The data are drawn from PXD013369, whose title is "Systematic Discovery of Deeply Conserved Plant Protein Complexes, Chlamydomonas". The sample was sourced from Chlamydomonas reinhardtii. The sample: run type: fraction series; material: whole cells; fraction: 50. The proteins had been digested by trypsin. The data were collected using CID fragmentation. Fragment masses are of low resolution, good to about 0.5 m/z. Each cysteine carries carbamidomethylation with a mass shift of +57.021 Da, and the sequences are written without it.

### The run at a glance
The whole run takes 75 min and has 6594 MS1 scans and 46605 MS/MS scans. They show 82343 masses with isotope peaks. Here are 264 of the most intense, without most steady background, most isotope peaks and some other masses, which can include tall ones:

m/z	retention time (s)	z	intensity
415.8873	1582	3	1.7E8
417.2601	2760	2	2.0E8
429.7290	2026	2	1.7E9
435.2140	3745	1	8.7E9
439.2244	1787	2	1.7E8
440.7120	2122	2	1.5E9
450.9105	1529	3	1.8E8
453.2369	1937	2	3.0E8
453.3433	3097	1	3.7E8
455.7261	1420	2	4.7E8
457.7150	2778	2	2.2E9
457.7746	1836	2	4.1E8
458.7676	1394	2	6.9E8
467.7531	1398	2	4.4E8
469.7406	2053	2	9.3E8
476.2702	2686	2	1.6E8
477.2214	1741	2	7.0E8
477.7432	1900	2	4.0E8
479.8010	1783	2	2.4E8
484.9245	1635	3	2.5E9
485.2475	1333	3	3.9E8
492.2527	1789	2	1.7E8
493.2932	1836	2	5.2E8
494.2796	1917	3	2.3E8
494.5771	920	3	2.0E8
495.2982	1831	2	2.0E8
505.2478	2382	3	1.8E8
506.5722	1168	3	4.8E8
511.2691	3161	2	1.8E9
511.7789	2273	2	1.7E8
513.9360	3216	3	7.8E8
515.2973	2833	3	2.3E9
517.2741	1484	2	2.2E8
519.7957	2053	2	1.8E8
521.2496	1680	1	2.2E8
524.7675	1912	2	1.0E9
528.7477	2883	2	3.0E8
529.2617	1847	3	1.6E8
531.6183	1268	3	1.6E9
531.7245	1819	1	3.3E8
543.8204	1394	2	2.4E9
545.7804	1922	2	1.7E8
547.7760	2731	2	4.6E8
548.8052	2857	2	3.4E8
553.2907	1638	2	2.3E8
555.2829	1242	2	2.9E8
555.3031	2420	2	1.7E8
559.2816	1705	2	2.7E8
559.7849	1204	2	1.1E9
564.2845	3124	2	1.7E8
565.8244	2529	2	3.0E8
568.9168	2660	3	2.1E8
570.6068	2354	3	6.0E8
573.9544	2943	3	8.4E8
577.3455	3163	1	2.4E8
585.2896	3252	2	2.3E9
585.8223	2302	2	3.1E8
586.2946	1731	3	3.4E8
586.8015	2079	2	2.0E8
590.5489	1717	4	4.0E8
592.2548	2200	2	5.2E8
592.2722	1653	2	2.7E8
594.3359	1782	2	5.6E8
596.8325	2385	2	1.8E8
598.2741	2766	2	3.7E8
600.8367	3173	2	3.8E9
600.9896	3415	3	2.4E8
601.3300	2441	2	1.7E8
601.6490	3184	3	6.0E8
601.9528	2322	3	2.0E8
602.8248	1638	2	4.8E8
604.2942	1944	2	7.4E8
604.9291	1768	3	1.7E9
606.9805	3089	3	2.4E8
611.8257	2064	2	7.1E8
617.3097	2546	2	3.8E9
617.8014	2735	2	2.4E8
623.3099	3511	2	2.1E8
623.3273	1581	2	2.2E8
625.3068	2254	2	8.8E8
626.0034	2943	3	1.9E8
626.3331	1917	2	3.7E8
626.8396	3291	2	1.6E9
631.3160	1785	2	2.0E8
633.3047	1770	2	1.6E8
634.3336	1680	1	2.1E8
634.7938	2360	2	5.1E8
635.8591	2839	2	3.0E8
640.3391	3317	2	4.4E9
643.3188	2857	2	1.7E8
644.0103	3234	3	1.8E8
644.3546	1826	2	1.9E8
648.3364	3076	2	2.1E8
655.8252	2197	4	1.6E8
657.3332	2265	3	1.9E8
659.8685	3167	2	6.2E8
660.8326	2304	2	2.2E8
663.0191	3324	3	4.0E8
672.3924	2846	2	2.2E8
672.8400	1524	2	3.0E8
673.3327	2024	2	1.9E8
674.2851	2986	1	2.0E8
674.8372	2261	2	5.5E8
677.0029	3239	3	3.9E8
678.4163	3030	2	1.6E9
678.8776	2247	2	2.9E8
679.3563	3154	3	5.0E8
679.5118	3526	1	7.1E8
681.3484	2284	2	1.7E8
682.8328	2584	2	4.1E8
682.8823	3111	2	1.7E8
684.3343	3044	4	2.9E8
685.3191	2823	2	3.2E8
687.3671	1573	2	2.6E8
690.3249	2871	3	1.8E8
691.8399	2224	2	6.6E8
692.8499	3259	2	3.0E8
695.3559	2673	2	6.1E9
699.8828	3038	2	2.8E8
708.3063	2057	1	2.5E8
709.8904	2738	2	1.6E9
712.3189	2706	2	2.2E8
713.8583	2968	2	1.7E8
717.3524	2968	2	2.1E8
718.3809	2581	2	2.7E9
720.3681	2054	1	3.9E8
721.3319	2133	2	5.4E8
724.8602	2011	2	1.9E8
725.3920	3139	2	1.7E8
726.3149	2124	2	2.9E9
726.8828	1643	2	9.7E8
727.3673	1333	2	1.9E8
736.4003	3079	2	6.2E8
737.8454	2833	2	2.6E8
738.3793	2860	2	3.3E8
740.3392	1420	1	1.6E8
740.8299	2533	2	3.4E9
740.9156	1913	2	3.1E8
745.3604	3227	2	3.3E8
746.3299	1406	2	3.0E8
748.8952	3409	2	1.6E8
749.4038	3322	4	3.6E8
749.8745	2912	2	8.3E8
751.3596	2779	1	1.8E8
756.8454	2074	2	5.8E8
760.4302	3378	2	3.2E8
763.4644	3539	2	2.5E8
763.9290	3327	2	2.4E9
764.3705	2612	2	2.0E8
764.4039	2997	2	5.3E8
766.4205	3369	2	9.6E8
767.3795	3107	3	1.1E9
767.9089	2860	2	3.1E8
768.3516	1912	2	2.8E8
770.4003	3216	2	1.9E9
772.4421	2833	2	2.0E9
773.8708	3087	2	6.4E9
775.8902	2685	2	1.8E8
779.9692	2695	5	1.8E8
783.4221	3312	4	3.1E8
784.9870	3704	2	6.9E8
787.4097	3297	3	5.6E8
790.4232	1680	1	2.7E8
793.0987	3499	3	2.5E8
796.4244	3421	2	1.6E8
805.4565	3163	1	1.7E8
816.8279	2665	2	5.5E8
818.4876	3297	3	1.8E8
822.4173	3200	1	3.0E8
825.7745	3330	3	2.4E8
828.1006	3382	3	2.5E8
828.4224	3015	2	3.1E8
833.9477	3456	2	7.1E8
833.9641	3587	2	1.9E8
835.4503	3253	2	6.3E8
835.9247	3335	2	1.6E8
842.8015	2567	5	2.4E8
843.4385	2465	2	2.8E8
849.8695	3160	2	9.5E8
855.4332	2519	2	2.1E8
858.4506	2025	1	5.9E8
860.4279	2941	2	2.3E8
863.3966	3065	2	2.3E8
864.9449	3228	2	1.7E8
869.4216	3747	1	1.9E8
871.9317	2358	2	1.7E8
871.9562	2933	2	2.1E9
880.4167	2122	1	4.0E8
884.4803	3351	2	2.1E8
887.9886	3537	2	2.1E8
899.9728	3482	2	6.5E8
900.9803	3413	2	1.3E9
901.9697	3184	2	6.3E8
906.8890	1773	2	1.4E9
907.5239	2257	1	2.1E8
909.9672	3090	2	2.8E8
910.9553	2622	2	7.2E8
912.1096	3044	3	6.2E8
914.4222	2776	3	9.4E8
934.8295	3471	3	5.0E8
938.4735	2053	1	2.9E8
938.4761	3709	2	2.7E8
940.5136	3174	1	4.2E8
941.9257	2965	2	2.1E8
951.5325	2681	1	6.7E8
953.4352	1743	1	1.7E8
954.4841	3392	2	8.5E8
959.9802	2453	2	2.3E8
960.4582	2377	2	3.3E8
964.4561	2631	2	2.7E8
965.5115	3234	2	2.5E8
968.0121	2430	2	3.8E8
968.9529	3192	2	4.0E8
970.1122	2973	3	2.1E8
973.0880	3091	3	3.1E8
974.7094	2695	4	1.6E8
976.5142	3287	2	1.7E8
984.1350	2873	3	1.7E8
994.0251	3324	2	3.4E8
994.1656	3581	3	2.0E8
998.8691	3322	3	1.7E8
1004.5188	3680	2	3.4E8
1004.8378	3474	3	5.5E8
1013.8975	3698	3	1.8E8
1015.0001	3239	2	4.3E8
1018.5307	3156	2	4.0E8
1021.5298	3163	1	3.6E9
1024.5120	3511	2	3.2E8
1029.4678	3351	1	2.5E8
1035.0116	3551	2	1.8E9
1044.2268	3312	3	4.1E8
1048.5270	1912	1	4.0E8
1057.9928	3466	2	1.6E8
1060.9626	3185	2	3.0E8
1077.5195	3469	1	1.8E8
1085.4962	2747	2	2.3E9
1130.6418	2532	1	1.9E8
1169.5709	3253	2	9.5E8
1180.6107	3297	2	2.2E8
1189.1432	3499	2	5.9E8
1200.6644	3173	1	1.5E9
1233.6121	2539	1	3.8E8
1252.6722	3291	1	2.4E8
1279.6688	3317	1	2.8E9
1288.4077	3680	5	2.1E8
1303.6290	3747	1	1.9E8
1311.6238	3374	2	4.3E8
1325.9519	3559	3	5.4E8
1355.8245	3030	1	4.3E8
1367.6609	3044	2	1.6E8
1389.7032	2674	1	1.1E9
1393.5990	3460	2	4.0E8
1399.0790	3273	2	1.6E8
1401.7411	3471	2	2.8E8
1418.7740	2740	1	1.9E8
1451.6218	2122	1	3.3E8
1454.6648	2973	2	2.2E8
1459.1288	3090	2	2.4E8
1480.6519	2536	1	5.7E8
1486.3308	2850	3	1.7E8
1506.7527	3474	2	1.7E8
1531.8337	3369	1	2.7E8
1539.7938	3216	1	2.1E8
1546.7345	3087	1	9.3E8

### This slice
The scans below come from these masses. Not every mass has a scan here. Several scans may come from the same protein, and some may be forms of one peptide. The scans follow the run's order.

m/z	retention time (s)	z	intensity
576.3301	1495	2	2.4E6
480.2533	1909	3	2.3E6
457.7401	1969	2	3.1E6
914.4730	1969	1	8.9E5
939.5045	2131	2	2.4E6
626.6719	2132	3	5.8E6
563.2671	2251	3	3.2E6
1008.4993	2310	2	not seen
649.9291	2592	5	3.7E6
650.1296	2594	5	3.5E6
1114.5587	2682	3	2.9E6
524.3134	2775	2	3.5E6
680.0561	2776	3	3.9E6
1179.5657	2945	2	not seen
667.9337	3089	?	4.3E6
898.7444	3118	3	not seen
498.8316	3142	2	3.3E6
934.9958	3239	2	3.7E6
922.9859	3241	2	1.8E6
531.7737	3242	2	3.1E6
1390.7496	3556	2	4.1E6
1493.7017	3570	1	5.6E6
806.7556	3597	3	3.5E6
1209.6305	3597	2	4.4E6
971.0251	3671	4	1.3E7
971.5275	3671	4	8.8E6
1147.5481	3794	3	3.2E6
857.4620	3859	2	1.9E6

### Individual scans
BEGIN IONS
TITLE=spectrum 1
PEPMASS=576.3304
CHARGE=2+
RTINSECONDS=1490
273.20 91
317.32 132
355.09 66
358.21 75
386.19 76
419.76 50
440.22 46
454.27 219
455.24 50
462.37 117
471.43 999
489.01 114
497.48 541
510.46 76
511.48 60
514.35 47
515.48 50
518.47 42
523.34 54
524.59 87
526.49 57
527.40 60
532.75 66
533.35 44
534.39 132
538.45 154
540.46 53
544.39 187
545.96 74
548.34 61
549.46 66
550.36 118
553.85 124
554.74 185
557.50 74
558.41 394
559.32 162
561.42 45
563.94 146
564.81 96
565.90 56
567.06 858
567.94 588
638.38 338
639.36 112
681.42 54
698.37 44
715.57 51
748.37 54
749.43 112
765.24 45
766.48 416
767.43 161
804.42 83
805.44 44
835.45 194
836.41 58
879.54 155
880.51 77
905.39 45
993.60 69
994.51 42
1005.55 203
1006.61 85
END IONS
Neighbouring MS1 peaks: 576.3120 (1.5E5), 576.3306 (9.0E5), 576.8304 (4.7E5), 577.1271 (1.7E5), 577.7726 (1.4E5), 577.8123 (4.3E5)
Best hit: SANLQALHGLK (prob. 99%)
Source protein: Uncharacterized protein (CHLRE_10g423800v5, A8ICD8)
Fragment matches:
  317.32 y3
  454.27 y4
  638.38 y6
  766.48 y7
  879.54 y8
  993.60 y9
  497.48 y9 2+
  273.20 b3
  386.19 b4
  514.35 b5
  698.37 b7
  835.45 b8
  1005.55 b10
  550.36 y5-NH3
  749.43 y7-NH3
  681.42 b7-NH3
  358.21 a4
  567.06 parent-H2O 2+
  455.24 y4 isotope
  639.36 y6 isotope
  767.43 y7 isotope
  836.41 b8 isotope
  880.51 y8 isotope
  994.51 y9 isotope
  1006.61 b10 isotope

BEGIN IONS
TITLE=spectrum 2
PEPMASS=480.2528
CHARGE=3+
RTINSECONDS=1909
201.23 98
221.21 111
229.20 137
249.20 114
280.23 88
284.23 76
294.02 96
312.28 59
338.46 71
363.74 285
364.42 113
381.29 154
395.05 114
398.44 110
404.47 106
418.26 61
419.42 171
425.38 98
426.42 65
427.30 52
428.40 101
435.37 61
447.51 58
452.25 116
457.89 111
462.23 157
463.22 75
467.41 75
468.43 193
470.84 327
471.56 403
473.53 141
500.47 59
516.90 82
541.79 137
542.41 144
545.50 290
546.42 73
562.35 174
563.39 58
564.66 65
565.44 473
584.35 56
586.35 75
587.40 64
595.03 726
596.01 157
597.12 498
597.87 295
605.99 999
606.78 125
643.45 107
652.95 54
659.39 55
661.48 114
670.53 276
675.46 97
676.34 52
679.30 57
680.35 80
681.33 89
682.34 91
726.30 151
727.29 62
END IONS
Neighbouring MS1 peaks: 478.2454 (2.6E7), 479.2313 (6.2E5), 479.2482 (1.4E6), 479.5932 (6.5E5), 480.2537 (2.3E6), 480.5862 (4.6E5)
Best hit: VEQNLEPGHFIR (prob. 99%)
Source protein: Gelsolin-like domain-containing protein (CHLRE_12g555550v5, A0A2K3D5U6)
Fragment matches:
  435.37 y3
  726.30 y6
  363.74 y6 2+
  428.40 y7 2+
  541.79 y9 2+
  605.99 y10 2+
  670.53 y11 2+
  229.20 b2
  584.35 b5
  418.26 y3-NH3
  727.29 y6 isotope

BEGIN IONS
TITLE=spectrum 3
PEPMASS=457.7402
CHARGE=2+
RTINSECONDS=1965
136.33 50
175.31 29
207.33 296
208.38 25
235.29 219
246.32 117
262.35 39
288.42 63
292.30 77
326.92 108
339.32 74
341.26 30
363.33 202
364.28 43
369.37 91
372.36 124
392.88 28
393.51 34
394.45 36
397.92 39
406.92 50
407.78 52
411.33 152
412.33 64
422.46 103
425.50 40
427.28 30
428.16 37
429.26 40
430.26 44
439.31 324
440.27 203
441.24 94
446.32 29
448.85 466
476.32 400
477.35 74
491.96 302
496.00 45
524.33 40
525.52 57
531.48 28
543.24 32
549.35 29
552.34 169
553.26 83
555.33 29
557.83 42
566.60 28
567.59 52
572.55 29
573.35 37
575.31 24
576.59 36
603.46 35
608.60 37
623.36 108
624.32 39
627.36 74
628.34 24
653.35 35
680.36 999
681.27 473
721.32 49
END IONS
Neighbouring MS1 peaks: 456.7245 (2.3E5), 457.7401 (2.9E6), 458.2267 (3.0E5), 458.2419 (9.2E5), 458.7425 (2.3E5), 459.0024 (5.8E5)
Best hit: AYGFITSR (prob. 99%)
Source protein: Uncharacterized protein (CHLRE_10g423800v5, A8ICD8)
Fragment matches:
  175.31 y1
  262.35 y2
  363.33 y3
  476.32 y4
  623.36 y5
  680.36 y6
  422.46 y7 2+
  235.29 b2
  292.30 b3
  439.31 b4
  552.34 b5
  653.35 b6
  207.33 a2
  411.33 a4
  448.85 parent-H2O 2+
  364.28 y3 isotope
  477.35 y4 isotope
  553.26 b5 isotope
  624.32 y5 isotope
  681.27 y6 isotope

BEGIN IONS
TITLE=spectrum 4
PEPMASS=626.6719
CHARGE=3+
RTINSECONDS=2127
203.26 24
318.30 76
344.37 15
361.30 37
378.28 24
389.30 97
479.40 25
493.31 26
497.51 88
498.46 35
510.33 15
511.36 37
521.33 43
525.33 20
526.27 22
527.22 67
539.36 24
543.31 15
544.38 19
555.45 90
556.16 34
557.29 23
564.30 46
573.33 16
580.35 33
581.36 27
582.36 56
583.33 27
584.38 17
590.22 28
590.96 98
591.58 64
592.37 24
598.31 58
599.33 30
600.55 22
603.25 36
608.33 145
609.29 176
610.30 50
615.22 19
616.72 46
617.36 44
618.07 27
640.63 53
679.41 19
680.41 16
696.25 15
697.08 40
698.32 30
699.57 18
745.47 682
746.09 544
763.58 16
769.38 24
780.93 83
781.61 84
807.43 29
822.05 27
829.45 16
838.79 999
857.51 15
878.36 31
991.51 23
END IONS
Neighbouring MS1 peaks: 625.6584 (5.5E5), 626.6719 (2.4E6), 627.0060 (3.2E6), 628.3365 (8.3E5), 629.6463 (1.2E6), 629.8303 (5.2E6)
Best hit: AMDAPLVAGGPRPGTGAIAR (prob. 98%)
Source protein: Uncharacterized protein (CHLRE_10g423800v5, A8ICD8)
Fragment matches:
  555.45 y12 2+
  590.96 y13 2+
  745.47 y16 2+
  497.51 y16 3+
  780.93 y17 2+
  838.79 y18 2+
  203.26 b2
  318.30 b3
  389.30 b4
  769.38 b8
  617.36 b13 2+
  608.33 b13-H2O 2+

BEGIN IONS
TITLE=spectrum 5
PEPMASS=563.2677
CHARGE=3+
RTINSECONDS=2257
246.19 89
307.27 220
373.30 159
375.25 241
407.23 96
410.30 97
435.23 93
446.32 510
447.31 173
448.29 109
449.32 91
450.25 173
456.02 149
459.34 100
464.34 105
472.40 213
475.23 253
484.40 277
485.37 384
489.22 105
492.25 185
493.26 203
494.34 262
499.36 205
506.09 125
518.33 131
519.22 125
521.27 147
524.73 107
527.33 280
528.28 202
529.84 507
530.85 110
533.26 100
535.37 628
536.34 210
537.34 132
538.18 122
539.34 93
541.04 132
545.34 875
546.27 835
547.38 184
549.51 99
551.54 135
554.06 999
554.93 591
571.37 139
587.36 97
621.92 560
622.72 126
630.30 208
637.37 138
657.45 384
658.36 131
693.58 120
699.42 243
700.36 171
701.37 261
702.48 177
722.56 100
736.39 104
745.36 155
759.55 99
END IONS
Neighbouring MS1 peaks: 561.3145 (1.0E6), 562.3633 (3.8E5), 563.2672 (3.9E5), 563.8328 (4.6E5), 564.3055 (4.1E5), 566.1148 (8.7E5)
Best hit: NEQEAQDTAAALAEAR (prob. 99%)
Source protein: Uncharacterized protein (CHLRE_10g423800v5, A8ICD8)
Fragment matches:
  246.19 y2
  375.25 y3
  446.32 y4
  630.30 y6
  701.37 y7
  494.34 b9 2+
  529.84 b10 2+
  621.92 b12 2+
  657.45 b13 2+
  485.37 b9-H2O 2+
  447.31 y4 isotope

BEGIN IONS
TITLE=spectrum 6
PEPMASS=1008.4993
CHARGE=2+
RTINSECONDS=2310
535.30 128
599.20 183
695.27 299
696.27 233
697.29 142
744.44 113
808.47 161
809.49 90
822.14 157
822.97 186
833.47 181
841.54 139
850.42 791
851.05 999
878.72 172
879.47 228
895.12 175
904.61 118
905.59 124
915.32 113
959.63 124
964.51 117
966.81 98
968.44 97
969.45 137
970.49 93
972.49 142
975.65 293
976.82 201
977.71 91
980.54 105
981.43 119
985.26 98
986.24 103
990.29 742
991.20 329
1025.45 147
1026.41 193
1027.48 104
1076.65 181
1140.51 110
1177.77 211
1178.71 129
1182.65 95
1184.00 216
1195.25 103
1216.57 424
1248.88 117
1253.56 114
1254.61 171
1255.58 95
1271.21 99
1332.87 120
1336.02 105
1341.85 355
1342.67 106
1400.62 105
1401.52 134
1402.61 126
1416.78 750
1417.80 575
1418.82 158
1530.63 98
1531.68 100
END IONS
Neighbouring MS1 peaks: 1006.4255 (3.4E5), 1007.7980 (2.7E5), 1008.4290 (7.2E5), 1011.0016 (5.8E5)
Best hit: DAEPDAPAATTAATATTAAVAK picked at isotope +1 (prob. 99%)
Source protein: Gelsolin-like domain-containing protein (CHLRE_12g555550v5, A0A2K3D5U6)
Fragment matches:
  833.47 y9
  904.61 y10
  975.65 y11
  1076.65 y12
  1177.77 y13
  1416.78 y16
  744.44 y17 2+
  850.42 y19 2+
  599.20 b6
  696.27 b7
  1182.65 b13
  976.82 y11 isotope
  1178.71 y13 isotope
  1417.80 y16 isotope

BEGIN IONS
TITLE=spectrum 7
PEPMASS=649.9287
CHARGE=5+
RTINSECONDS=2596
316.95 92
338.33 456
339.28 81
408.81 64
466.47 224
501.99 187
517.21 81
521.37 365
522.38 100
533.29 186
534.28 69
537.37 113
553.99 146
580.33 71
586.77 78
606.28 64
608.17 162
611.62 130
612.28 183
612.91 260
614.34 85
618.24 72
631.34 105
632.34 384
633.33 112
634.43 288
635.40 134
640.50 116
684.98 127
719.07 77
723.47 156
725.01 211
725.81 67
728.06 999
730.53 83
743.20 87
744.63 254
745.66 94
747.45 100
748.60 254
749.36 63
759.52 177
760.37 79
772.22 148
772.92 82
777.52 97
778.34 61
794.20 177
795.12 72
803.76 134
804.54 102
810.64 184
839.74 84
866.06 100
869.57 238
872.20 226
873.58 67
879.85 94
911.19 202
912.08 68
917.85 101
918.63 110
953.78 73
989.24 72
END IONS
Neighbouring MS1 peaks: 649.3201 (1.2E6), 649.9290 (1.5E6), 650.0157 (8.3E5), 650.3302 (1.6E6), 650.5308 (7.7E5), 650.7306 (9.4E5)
Best hit: HELHDPSDAASTYPHVTVLRPLQAVGDYR picked at isotope +1 (prob. 99%)
Source protein: Uncharacterized protein (CHLRE_10g423800v5, A8ICD8)
Fragment matches:
  338.33 y2
  744.63 y13 2+
  794.20 y14 2+
  911.19 y16 2+
  517.21 b4
  632.34 b5
  408.81 b7 2+
  466.47 b8 2+
  537.37 b10 2+
  631.34 b12 2+
  633.33 b5 isotope

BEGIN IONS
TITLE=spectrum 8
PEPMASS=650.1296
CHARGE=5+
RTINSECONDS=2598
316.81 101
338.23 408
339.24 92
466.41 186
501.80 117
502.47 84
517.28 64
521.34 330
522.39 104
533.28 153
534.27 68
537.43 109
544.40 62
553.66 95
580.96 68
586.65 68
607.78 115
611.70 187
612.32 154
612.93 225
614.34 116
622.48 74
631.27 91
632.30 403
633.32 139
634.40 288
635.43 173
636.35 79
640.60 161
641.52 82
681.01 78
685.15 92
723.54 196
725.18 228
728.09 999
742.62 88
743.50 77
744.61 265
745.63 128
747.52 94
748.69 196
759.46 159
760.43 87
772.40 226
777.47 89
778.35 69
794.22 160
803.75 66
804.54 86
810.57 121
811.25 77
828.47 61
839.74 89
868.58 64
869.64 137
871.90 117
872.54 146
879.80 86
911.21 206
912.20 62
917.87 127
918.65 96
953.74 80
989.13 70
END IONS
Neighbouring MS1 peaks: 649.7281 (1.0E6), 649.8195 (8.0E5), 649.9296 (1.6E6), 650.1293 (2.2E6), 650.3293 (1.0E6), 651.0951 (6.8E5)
Best hit: HELHDPSDAASTYPHVTVLRPLQAVGDYR picked at isotope +2 (prob. 99%)
Source protein: Uncharacterized protein (CHLRE_10g423800v5, A8ICD8)
Fragment matches:
  338.23 y2
  744.61 y13 2+
  794.22 y14 2+
  911.21 y16 2+
  748.69 y20 3+
  517.28 b4
  632.30 b5
  316.81 b5 2+
  466.41 b8 2+
  501.80 b9 2+
  537.43 b10 2+
  631.27 b12 2+
  879.80 b16 2+ or b24 3+
  633.32 b5 isotope

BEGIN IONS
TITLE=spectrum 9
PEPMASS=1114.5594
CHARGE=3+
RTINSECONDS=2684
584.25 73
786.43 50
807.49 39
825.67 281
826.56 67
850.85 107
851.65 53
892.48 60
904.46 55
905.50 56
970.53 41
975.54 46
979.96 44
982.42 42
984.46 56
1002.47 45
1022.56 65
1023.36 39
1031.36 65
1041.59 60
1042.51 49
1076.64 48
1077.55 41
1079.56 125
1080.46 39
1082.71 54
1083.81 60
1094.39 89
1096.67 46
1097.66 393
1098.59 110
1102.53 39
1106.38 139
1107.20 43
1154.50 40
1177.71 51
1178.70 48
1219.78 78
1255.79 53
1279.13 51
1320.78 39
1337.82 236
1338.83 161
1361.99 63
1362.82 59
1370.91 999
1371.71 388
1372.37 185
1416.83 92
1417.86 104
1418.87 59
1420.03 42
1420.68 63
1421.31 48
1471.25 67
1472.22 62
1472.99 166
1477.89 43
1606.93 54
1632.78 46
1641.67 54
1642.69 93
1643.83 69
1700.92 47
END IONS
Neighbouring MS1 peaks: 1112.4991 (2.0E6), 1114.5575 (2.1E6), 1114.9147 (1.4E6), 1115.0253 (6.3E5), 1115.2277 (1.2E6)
Best hit: LGCATVPSPSEVKDAEPDAPAATTAATATTAAVAK picked at isotope +1 (prob. 90%)
Source protein: Gelsolin-like domain-containing protein (CHLRE_12g555550v5, A0A2K3D5U6)
Fragment matches:
  904.46 y10
  975.54 y11
  1076.64 y12
  1177.71 y13
  1416.83 y16
  850.85 y19 2+
  786.43 b8
  970.53 b10
  1641.67 b16
  1082.71 b22 2+
  584.25 b6-H2O
  1077.55 y12 isotope

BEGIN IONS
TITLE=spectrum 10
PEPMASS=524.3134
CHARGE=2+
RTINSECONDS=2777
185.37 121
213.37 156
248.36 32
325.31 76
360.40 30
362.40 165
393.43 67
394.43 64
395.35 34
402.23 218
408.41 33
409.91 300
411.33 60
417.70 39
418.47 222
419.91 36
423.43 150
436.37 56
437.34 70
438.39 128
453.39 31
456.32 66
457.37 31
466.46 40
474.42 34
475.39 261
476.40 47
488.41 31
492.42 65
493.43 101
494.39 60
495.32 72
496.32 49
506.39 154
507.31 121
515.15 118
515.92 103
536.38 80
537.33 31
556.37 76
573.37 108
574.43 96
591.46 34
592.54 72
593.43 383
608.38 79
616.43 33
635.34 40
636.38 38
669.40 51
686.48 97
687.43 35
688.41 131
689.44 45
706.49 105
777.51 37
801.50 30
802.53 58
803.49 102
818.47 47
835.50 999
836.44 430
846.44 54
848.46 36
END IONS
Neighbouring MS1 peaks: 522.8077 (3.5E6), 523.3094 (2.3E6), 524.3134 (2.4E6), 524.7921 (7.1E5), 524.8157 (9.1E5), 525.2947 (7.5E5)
Best hit: LVFNVLNTK (prob. 99%)
Source protein: Uncharacterized protein (CHLRE_10g423800v5, A8ICD8)
Fragment matches:
  248.36 y2
  362.40 y3
  475.39 y4
  574.43 y5
  688.41 y6
  835.50 y7
  418.47 y7 2+
  213.37 b2
  360.40 b3
  474.42 b4
  573.37 b5
  686.48 b6
  818.47 y7-NH3
  456.32 b4-H2O
  669.40 b6-NH3
  476.40 y4 isotope
  687.43 b6 isotope
  689.44 y6 isotope
  836.44 y7 isotope

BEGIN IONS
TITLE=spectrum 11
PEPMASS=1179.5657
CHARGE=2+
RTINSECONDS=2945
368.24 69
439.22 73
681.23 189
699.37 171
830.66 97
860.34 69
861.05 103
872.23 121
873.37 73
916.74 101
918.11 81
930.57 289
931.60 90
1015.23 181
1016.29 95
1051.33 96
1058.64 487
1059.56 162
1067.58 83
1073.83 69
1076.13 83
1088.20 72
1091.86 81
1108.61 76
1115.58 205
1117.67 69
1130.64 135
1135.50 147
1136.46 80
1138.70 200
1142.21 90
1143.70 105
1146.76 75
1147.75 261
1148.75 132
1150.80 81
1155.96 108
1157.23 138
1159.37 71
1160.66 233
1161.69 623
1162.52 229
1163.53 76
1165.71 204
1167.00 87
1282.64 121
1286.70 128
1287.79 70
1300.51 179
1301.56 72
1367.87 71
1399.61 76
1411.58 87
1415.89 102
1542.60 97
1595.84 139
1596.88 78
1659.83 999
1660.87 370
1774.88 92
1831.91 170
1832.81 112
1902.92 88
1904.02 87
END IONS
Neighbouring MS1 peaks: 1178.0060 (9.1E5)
Best hit: QGAAGAAGDPM(+15.99)ELDGAGGLQDISLK (prob. 99%)
Source protein: Uncharacterized protein (CHLRE_10g423800v5, A8ICD8)
Fragment matches:
  930.57 y9
  1058.64 y11
  1286.70 y13
  1415.89 y14
  1659.83 y16
  830.66 y16 2+
  1774.88 y17
  1831.91 y18
  916.74 y18 2+
  1902.92 y19
  1115.58 y24 2+
  699.37 b9
  1300.51 b14
  1542.60 b18
  368.24 b5-NH3
  439.22 b6-NH3
  681.23 b9-H2O
  1282.64 b14-H2O
  1411.58 b16-NH3
  931.60 y9 isotope
  1059.56 y11 isotope
  1287.79 y13 isotope
  1301.56 b14 isotope
  1660.87 y16 isotope
  1832.81 y18 isotope
  1904.02 y19 isotope

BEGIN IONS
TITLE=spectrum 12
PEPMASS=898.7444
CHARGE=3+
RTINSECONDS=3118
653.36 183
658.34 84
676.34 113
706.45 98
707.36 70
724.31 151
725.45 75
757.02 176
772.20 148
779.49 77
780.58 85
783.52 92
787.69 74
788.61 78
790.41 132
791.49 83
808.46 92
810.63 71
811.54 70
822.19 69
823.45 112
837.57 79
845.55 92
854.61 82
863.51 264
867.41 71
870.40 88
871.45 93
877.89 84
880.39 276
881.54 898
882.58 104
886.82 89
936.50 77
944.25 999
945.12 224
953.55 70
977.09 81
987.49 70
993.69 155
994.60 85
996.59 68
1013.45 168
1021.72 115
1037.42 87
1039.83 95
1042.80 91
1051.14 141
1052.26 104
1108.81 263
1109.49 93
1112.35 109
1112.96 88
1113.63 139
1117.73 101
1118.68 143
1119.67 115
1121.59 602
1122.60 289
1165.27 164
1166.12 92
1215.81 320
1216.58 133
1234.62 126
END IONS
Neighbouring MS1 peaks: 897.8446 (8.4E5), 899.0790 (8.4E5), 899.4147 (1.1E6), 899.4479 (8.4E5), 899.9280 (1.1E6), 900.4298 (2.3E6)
Best hit: TYTLDDVPDDDKYTGGDVAPFFSR (prob. 99%)
Source protein: Gelsolin-like domain-containing protein (CHLRE_12g555550v5, A0A2K3D5U6)
Fragment matches:
  653.36 y5
  724.31 y6
  823.45 y7
  780.58 y14 2+
  944.25 y17 2+
  993.69 y18 2+
  1051.14 y19 2+
  1108.81 y20 2+
  1165.27 y21 2+
  1215.81 y22 2+
  808.46 b7
  822.19 b14 2+
  936.50 b17 2+
  1021.72 b19 2+
  790.41 b7-H2O
  725.45 y6 isotope
  791.49 b7-H2O isotope

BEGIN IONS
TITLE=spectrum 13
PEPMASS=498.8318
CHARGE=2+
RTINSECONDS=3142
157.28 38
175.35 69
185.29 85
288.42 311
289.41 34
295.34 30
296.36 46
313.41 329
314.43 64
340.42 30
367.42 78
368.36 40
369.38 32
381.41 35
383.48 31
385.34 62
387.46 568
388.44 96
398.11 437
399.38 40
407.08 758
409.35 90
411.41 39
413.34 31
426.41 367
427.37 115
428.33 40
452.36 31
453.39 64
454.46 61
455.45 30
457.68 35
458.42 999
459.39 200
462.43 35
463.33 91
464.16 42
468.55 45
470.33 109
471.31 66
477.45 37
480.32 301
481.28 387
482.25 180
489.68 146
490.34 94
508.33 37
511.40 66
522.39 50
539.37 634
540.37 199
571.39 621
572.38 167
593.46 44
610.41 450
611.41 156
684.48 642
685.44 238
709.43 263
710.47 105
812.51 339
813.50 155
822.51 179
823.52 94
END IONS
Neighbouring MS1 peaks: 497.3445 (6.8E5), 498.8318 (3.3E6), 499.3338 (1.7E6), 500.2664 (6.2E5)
Best hit: ALQLLAVLR (prob. 99%)
Source protein: Uncharacterized protein (CHLRE_10g423800v5, A8ICD8)
Fragment matches:
  387.46 y3
  458.42 y4
  571.39 y5
  684.48 y6
  812.51 y7
  407.08 y7 2+
  463.33 y8 2+
  426.41 b4
  539.37 b5
  610.41 b6
  709.43 b7
  822.51 b8
  295.34 b3-H2O
  409.35 b4-NH3
  522.39 b5-NH3
  593.46 b6-NH3
  511.40 a5
  489.68 parent-H2O 2+
  388.44 y3 isotope
  427.37 b4 isotope
  459.39 y4 isotope
  540.37 b5 isotope
  572.38 y5 isotope
  611.41 b6 isotope
  685.44 y6 isotope
  710.47 b7 isotope
  813.50 y7 isotope
  823.52 b8 isotope

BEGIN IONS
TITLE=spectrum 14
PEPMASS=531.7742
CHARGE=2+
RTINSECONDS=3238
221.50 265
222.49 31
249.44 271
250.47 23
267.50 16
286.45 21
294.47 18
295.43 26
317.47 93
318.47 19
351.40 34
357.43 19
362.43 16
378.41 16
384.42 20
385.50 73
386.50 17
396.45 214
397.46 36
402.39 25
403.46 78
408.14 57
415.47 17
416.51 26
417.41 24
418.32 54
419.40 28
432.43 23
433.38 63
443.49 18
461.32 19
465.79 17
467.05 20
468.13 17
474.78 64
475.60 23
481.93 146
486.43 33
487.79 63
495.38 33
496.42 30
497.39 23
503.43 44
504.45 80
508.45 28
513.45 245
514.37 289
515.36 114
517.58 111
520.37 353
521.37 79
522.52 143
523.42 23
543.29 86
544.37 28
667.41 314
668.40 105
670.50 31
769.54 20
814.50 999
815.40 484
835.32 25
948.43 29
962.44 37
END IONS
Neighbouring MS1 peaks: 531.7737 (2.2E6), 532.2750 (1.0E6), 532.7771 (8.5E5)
Best hit: TFFFPTFR (prob. 90%)
Source protein: Uncharacterized protein (CHLRE_10g423800v5, A8ICD8)
Fragment matches:
  520.37 y4
  667.41 y5
  814.50 y6
  396.45 b3
  543.29 b4
  397.46 b3 isotope
  521.37 y4 isotope
  544.37 b4 isotope
  668.40 y5 isotope
  815.40 y6 isotope

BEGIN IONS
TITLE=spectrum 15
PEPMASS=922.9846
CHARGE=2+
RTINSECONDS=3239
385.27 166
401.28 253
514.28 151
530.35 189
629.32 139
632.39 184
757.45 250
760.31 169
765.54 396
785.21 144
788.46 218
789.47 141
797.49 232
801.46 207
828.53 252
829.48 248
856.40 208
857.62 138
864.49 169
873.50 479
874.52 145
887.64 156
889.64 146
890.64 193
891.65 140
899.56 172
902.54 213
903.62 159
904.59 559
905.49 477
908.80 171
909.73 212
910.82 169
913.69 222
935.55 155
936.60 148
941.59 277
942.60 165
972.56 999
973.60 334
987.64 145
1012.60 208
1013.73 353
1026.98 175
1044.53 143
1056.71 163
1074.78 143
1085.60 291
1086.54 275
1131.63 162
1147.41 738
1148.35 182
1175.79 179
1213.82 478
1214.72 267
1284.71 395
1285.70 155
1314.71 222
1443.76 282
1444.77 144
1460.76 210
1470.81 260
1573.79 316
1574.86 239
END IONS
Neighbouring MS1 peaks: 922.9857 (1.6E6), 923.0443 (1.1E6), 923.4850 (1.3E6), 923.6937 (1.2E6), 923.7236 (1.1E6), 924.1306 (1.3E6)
Best hit: FQVWAQIGNSSLELPR (prob. 99%)
Source protein: Gelsolin-like domain-containing protein (CHLRE_12g555550v5, A0A2K3D5U6)
Fragment matches:
  385.27 y3
  514.28 y4
  801.46 y7
  972.56 y9
  1085.60 y10
  1213.82 y11
  1284.71 y12
  1470.81 y13
  632.39 b5
  760.31 b6
  873.50 b7
  1044.53 b9
  1131.63 b10
  1460.76 b13
  1573.79 b14
  856.40 b7-NH3
  1314.71 b12-NH3
  1443.76 b13-NH3
  902.54 a8
  874.52 b7 isotope
  973.60 y9 isotope
  1214.72 y11 isotope
  1285.70 y12 isotope
  1444.77 b13-NH3 isotope
  1574.86 b14 isotope

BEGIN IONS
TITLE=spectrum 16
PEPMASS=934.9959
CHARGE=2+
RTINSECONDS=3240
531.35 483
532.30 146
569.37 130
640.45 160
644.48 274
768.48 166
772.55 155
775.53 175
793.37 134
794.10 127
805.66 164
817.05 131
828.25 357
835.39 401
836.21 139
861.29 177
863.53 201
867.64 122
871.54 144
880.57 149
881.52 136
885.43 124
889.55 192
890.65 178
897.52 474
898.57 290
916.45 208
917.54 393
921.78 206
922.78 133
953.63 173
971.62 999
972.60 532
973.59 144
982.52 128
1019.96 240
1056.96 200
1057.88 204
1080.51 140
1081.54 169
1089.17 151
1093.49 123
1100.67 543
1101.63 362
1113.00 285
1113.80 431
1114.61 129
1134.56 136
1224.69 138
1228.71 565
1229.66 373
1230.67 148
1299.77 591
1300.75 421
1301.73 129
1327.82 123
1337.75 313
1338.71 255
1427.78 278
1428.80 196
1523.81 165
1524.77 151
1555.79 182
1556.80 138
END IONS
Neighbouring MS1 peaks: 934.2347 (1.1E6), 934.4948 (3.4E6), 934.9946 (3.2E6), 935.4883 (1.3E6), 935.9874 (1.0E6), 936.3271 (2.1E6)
Best hit: AAAVGAQAQEPVMLWLGR picked at isotope +1 (prob. 99%)
Source protein: Gelsolin-like domain-containing protein (CHLRE_12g555550v5, A0A2K3D5U6)
Fragment matches:
  531.35 y4
  644.48 y5
  775.53 y6
  971.62 y8
  1100.67 y9
  1228.71 y10
  1299.77 y11
  1427.78 y12
  1555.79 y14
  828.25 y15 2+
  863.53 y16 2+
  569.37 b7
  640.45 b8
  768.48 b9
  897.52 b10
  1093.49 b12
  1224.69 b13
  1337.75 b14
  1523.81 b15
  953.63 y8-H2O
  880.57 b10-NH3
  532.30 y4 isotope
  898.57 b10 isotope
  972.60 y8 isotope
  1101.63 y9 isotope
  1229.66 y10 isotope
  1300.75 y11 isotope
  1338.71 b14 isotope
  1428.80 y12 isotope
  1524.77 b15 isotope
  1556.80 y14 isotope

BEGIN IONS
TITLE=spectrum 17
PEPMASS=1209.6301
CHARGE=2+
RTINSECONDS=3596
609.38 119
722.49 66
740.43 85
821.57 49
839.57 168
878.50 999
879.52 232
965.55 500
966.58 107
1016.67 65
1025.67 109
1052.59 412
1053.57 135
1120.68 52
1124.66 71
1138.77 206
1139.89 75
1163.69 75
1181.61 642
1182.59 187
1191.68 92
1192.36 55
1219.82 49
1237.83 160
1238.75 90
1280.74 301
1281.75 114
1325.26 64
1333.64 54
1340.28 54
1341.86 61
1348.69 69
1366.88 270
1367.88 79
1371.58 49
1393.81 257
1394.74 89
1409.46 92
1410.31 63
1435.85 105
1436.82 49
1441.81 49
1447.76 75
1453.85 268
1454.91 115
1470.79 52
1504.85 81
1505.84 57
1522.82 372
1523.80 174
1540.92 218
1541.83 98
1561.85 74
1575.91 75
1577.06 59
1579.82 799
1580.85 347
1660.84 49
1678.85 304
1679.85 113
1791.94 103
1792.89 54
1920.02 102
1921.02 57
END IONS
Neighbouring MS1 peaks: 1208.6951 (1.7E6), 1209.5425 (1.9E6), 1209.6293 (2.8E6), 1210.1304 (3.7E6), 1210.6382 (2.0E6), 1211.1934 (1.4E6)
Best hit: AVSQLGALVGELVESSPGDTLYGR (prob. 99%)
Source protein: Uncharacterized protein (CHLRE_10g423800v5, A8ICD8)
Fragment matches:
  878.50 y8
  965.55 y9
  1052.59 y10
  1181.61 y11
  1280.74 y12
  1393.81 y13
  1522.82 y14
  1579.82 y15
  1678.85 y16
  1791.94 y17
  1920.02 y19
  1124.66 y22 2+
  740.43 b8
  839.57 b9
  1025.67 b11
  1138.77 b12
  1237.83 b13
  1366.88 b14
  1453.85 b15
  1540.92 b16
  1163.69 y11-H2O
  1504.85 y14-H2O
  1561.85 y15-H2O
  1660.84 y16-H2O
  722.49 b8-H2O
  821.57 b9-H2O
  1120.68 b12-H2O
  1219.82 b13-H2O
  1348.69 b14-H2O
  1435.85 b15-H2O
  609.38 y5 or b7-H2O
  966.58 y9 isotope
  1053.57 y10 isotope
  1139.89 b12 isotope
  1182.59 y11 isotope
  1238.75 b13 isotope
  1281.75 y12 isotope
  1367.88 b14 isotope
  1394.74 y13 isotope
  1454.91 b15 isotope
  1523.80 y14 isotope
  1541.83 b16 isotope
  1580.85 y15 isotope
  1679.85 y16 isotope
  1921.02 y19 isotope

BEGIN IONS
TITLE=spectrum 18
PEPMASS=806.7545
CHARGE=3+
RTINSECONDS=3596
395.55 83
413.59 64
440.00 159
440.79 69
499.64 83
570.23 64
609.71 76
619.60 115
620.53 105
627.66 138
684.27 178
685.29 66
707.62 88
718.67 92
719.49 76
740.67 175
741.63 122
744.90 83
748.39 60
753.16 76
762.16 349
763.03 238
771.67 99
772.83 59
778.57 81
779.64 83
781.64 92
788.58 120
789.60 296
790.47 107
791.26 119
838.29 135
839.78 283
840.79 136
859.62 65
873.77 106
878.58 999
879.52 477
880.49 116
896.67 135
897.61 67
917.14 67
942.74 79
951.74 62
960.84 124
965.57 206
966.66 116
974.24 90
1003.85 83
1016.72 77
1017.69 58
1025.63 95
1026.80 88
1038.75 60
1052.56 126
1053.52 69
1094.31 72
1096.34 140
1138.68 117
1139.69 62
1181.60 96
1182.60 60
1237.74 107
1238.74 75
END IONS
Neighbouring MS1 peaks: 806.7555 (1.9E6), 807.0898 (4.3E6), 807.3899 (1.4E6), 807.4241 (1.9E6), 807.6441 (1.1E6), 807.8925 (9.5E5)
Same neutral mass as scan 17, in a different charge state and at about the same time. Shared peaks include that scan's b8, b11, b12, b13, y8, y9, y10 and y11.
Best hit: AVSQLGALVGELVESSPGDTLYGR (prob. 99%)
Source protein: Uncharacterized protein (CHLRE_10g423800v5, A8ICD8)
Fragment matches:
  395.55 y3
  781.64 y7
  878.58 y8
  965.57 y9
  1052.56 y10
  1181.60 y11
  762.16 y14 2+
  960.84 y19 2+
  627.66 b7
  740.67 b8
  1025.63 b11
  1138.68 b12
  570.23 b12 2+
  1237.74 b13
  619.60 b13 2+
  684.27 b14 2+
  1094.31 b22 2+
  753.16 y14-H2O 2+
  951.74 y19-H2O 2+
  718.67 b15-H2O 2+
  1003.85 b21-H2O 2+
  896.67 b10 or y17 2+
  879.52 y8 isotope
  966.66 y9 isotope
  1053.52 y10 isotope
  1139.69 b12 isotope
  1182.60 y11 isotope
  1238.74 b13 isotope

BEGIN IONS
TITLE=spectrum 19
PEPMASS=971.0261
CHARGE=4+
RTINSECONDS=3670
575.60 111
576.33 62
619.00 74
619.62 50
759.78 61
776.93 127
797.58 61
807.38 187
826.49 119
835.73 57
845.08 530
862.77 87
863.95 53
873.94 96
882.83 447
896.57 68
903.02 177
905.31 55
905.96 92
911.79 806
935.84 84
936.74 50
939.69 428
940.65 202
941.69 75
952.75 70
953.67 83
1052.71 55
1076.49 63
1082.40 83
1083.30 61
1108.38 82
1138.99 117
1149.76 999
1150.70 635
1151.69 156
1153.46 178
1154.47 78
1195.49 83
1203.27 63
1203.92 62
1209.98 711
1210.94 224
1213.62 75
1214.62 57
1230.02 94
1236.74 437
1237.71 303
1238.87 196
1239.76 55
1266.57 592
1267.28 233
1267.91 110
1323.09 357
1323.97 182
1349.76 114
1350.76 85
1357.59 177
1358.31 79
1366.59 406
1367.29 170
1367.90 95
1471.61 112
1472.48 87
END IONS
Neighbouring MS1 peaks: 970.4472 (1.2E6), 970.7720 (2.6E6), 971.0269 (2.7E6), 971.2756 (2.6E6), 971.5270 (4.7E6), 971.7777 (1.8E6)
Best hit: AAIPALVLLTPHLSHSPDVPDCLLLSPLPYFEDIR picked at isotope +1 (prob. 90%)
Source protein: Uncharacterized protein (CHLRE_10g423800v5, A8ICD8)
Fragment matches:
  939.69 y7
  1052.71 y8
  1149.76 y9
  575.60 y9 2+
  1236.74 y10
  619.00 y10 2+
  1349.76 y11
  862.77 b9
  1209.98 b23 2+
  1266.57 b24 2+
  1323.09 b25 2+
  1366.59 b26 2+
  1471.61 b28 2+
  1357.59 b26-H2O 2+
  863.95 b9 isotope
  940.65 y7 isotope
  1150.70 y9 isotope
  1237.71 y10 isotope
  1350.76 y11 isotope

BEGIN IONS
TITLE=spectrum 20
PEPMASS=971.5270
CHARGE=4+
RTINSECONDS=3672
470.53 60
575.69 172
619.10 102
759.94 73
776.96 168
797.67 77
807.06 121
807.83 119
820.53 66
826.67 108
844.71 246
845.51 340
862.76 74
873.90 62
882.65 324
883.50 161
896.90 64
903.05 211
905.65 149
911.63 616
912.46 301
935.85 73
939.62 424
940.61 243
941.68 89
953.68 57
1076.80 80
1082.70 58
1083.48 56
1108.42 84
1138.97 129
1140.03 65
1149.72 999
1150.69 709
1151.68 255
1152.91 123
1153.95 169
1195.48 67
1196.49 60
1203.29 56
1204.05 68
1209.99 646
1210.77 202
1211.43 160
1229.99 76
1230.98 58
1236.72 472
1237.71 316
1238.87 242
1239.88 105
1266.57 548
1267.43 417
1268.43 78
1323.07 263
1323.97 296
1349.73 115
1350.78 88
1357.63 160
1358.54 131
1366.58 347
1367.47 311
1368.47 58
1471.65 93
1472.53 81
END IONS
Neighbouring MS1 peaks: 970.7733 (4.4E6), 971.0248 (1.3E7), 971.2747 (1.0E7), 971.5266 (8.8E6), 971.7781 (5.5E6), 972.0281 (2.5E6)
Best hit: AAIPALVLLTPHLSHSPDVPDCLLLSPLPYFEDIR picked at isotope +3 (prob. 90%)
Source protein: Uncharacterized protein (CHLRE_10g423800v5, A8ICD8)
Fragment matches:
  939.62 y7
  470.53 y7 2+
  1149.72 y9
  575.69 y9 2+
  1236.72 y10
  619.10 y10 2+
  1349.73 y11
  862.76 b9
  1209.99 b23 2+
  807.06 b23 3+
  1266.57 b24 2+
  1323.07 b25 2+
  882.65 b25 3+
  1366.58 b26 2+
  911.63 b26 3+
  1471.65 b28 2+
  1357.63 b26-H2O 2+
  844.71 b9-H2O or b24 3+
  940.61 y7 isotope
  1150.69 y9 isotope
  1237.71 y10 isotope
  1350.78 y11 isotope

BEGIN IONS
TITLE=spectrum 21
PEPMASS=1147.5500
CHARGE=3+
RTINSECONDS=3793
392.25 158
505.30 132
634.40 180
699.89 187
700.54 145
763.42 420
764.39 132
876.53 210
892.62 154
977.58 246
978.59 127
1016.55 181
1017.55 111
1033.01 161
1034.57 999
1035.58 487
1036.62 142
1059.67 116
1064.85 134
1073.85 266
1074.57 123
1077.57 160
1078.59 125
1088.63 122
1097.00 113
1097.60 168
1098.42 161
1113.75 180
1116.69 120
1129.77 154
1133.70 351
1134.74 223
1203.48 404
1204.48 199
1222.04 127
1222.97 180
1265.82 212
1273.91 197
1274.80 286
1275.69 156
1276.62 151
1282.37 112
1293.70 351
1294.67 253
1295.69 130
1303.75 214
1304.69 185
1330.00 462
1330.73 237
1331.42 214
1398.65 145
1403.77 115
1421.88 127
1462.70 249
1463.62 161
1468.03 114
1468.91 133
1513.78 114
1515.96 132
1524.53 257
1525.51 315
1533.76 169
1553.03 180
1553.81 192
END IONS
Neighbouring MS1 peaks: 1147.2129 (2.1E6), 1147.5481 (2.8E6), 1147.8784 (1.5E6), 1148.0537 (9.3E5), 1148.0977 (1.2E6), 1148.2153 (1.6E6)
Best hit: MTLVSNFVGQSEPLDDEMAAGLVGTLEELGCR picked at isotope +2 (prob. 90%)
Source protein: Uncharacterized protein (CHLRE_10g423800v5, A8ICD8)
Fragment matches:
  392.25 y3
  505.30 y4
  634.40 y5
  763.42 y6
  876.53 y7
  977.58 y8
  1034.57 y9
  1133.70 y10
  1303.75 y12
  1073.85 y20 2+
  892.62 b8
  1077.57 b10
  1293.70 b12
  1033.01 b19 2+
  1097.00 b21 2+
  1203.48 b23 2+
  1282.37 b25 2+
  1468.03 b28 2+
  1524.53 b29 2+
  1553.03 b30 2+
  1330.00 b26-H2O 2+
  1059.67 b20-H2O 2+ or b10-H2O
  764.39 y6 isotope
  978.59 y8 isotope
  1035.58 y9 isotope
  1078.59 b10 isotope
  1134.74 y10 isotope
  1294.67 b12 isotope
  1304.69 y12 isotope

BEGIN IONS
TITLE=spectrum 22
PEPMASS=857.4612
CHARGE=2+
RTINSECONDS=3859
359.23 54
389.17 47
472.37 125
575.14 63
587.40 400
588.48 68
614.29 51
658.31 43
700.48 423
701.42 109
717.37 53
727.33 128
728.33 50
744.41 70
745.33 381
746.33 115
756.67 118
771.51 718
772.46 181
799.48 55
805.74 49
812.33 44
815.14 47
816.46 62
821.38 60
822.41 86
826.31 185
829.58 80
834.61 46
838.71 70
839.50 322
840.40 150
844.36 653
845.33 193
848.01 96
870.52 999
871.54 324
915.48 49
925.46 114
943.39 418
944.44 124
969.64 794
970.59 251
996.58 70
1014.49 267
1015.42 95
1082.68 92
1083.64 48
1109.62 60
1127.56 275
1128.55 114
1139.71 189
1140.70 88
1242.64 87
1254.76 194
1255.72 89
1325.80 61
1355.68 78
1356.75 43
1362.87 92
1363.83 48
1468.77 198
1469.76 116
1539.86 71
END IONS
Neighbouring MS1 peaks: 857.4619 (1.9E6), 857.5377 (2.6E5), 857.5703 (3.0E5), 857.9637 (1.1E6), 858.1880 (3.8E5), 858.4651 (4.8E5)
Best hit: SDWADGLVVALDLLAR (prob. 99%)
Source protein: Uncharacterized protein (CHLRE_10g423800v5, A8ICD8)
Fragment matches:
  359.23 y3
  472.37 y4
  587.40 y5
  700.48 y6
  771.51 y7
  870.52 y8
  969.64 y9
  1082.68 y10
  1139.71 y11
  1254.76 y12
  1325.80 y13
  756.67 y14 2+
  389.17 b3
  575.14 b5
  745.33 b7
  844.36 b8
  943.39 b9
  1014.49 b10
  1127.56 b11
  1242.64 b12
  1355.68 b13
  1468.77 b14
  1539.86 b15
  614.29 b6-H2O
  727.33 b7-H2O
  826.31 b8-H2O
  925.46 b9-H2O
  996.58 b10-H2O
  1109.62 b11-H2O
  717.37 a7
  816.46 a8
  915.48 a9
  588.48 y5 isotope
  701.42 y6 isotope
  746.33 b7 isotope
  772.46 y7 isotope
  845.33 b8 isotope
  871.54 y8 isotope
  944.44 b9 isotope
  970.59 y9 isotope
  1015.42 b10 isotope
  1083.64 y10 isotope
  1128.55 b11 isotope
  1140.70 y11 isotope
  1255.72 y12 isotope
  1356.75 b13 isotope
  1469.76 b14 isotope

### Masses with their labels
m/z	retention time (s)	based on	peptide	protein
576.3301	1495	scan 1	SANLQALHGLK	Uncharacterized protein (A8ICD8)
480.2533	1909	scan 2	VEQNLEPGHFIR	Gelsolin-like domain-containing protein (A0A2K3D5U6)
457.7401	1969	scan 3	AYGFITSR	Uncharacterized protein (A8ICD8)
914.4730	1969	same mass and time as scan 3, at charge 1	AYGFITSR	Uncharacterized protein (A8ICD8)
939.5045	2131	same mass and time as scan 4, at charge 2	AMDAPLVAGGPRPGTGAIAR	Uncharacterized protein (A8ICD8)
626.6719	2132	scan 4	AMDAPLVAGGPRPGTGAIAR	Uncharacterized protein (A8ICD8)
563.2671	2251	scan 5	NEQEAQDTAAALAEAR	Uncharacterized protein (A8ICD8)
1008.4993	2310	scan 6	DAEPDAPAATTAATATTAAVAK picked at isotope +1	Gelsolin-like domain-containing protein (A0A2K3D5U6)
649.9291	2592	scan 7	HELHDPSDAASTYPHVTVLRPLQAVGDYR picked at isotope +1	Uncharacterized protein (A8ICD8)
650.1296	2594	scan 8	HELHDPSDAASTYPHVTVLRPLQAVGDYR picked at isotope +2	Uncharacterized protein (A8ICD8)
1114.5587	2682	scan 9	LGCATVPSPSEVKDAEPDAPAATTAATATTAAVAK picked at isotope +1	Gelsolin-like domain-containing protein (A0A2K3D5U6)
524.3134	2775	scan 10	LVFNVLNTK	Uncharacterized protein (A8ICD8)
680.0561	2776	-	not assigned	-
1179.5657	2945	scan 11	QGAAGAAGDPM(+15.99)ELDGAGGLQDISLK	Uncharacterized protein (A8ICD8)
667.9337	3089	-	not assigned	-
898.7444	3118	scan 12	TYTLDDVPDDDKYTGGDVAPFFSR	Gelsolin-like domain-containing protein (A0A2K3D5U6)
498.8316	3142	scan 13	ALQLLAVLR	Uncharacterized protein (A8ICD8)
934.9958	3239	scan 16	AAAVGAQAQEPVMLWLGR picked at isotope +1	Gelsolin-like domain-containing protein (A0A2K3D5U6)
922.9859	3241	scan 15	FQVWAQIGNSSLELPR	Gelsolin-like domain-containing protein (A0A2K3D5U6)
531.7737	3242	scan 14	TFFFPTFR	Uncharacterized protein (A8ICD8)
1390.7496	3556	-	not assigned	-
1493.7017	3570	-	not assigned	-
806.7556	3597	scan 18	AVSQLGALVGELVESSPGDTLYGR	Uncharacterized protein (A8ICD8)
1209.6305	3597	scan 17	AVSQLGALVGELVESSPGDTLYGR	Uncharacterized protein (A8ICD8)
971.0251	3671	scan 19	AAIPALVLLTPHLSHSPDVPDCLLLSPLPYFEDIR picked at isotope +1	Uncharacterized protein (A8ICD8)
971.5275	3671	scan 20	AAIPALVLLTPHLSHSPDVPDCLLLSPLPYFEDIR picked at isotope +3	Uncharacterized protein (A8ICD8)
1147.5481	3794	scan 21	MTLVSNFVGQSEPLDDEMAAGLVGTLEELGCR picked at isotope +2	Uncharacterized protein (A8ICD8)
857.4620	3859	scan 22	SDWADGLVVALDLLAR	Uncharacterized protein (A8ICD8)

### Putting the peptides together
- Scans 1, 3, 4, 5, 7, 8, 10, 11, 13, 14, 17, 18, 19, 20, 21 and 22: 13 peptides of Uncharacterized protein (CHLRE_10g423800v5, A8ICD8). These scans cover residues 29-37, 58-86, 182-197, 214-245, 307-317, 365-389, 558-577, 582-640, 768-775 and 919-951 of its 1076 residues.
- Scans 2, 6, 9, 12, 15 and 16: 6 peptides of Gelsolin-like domain-containing protein (CHLRE_12g555550v5, A0A2K3D5U6). These scans cover residues 205-263, 426-441, 509-520 and 582-599 of its 787 residues.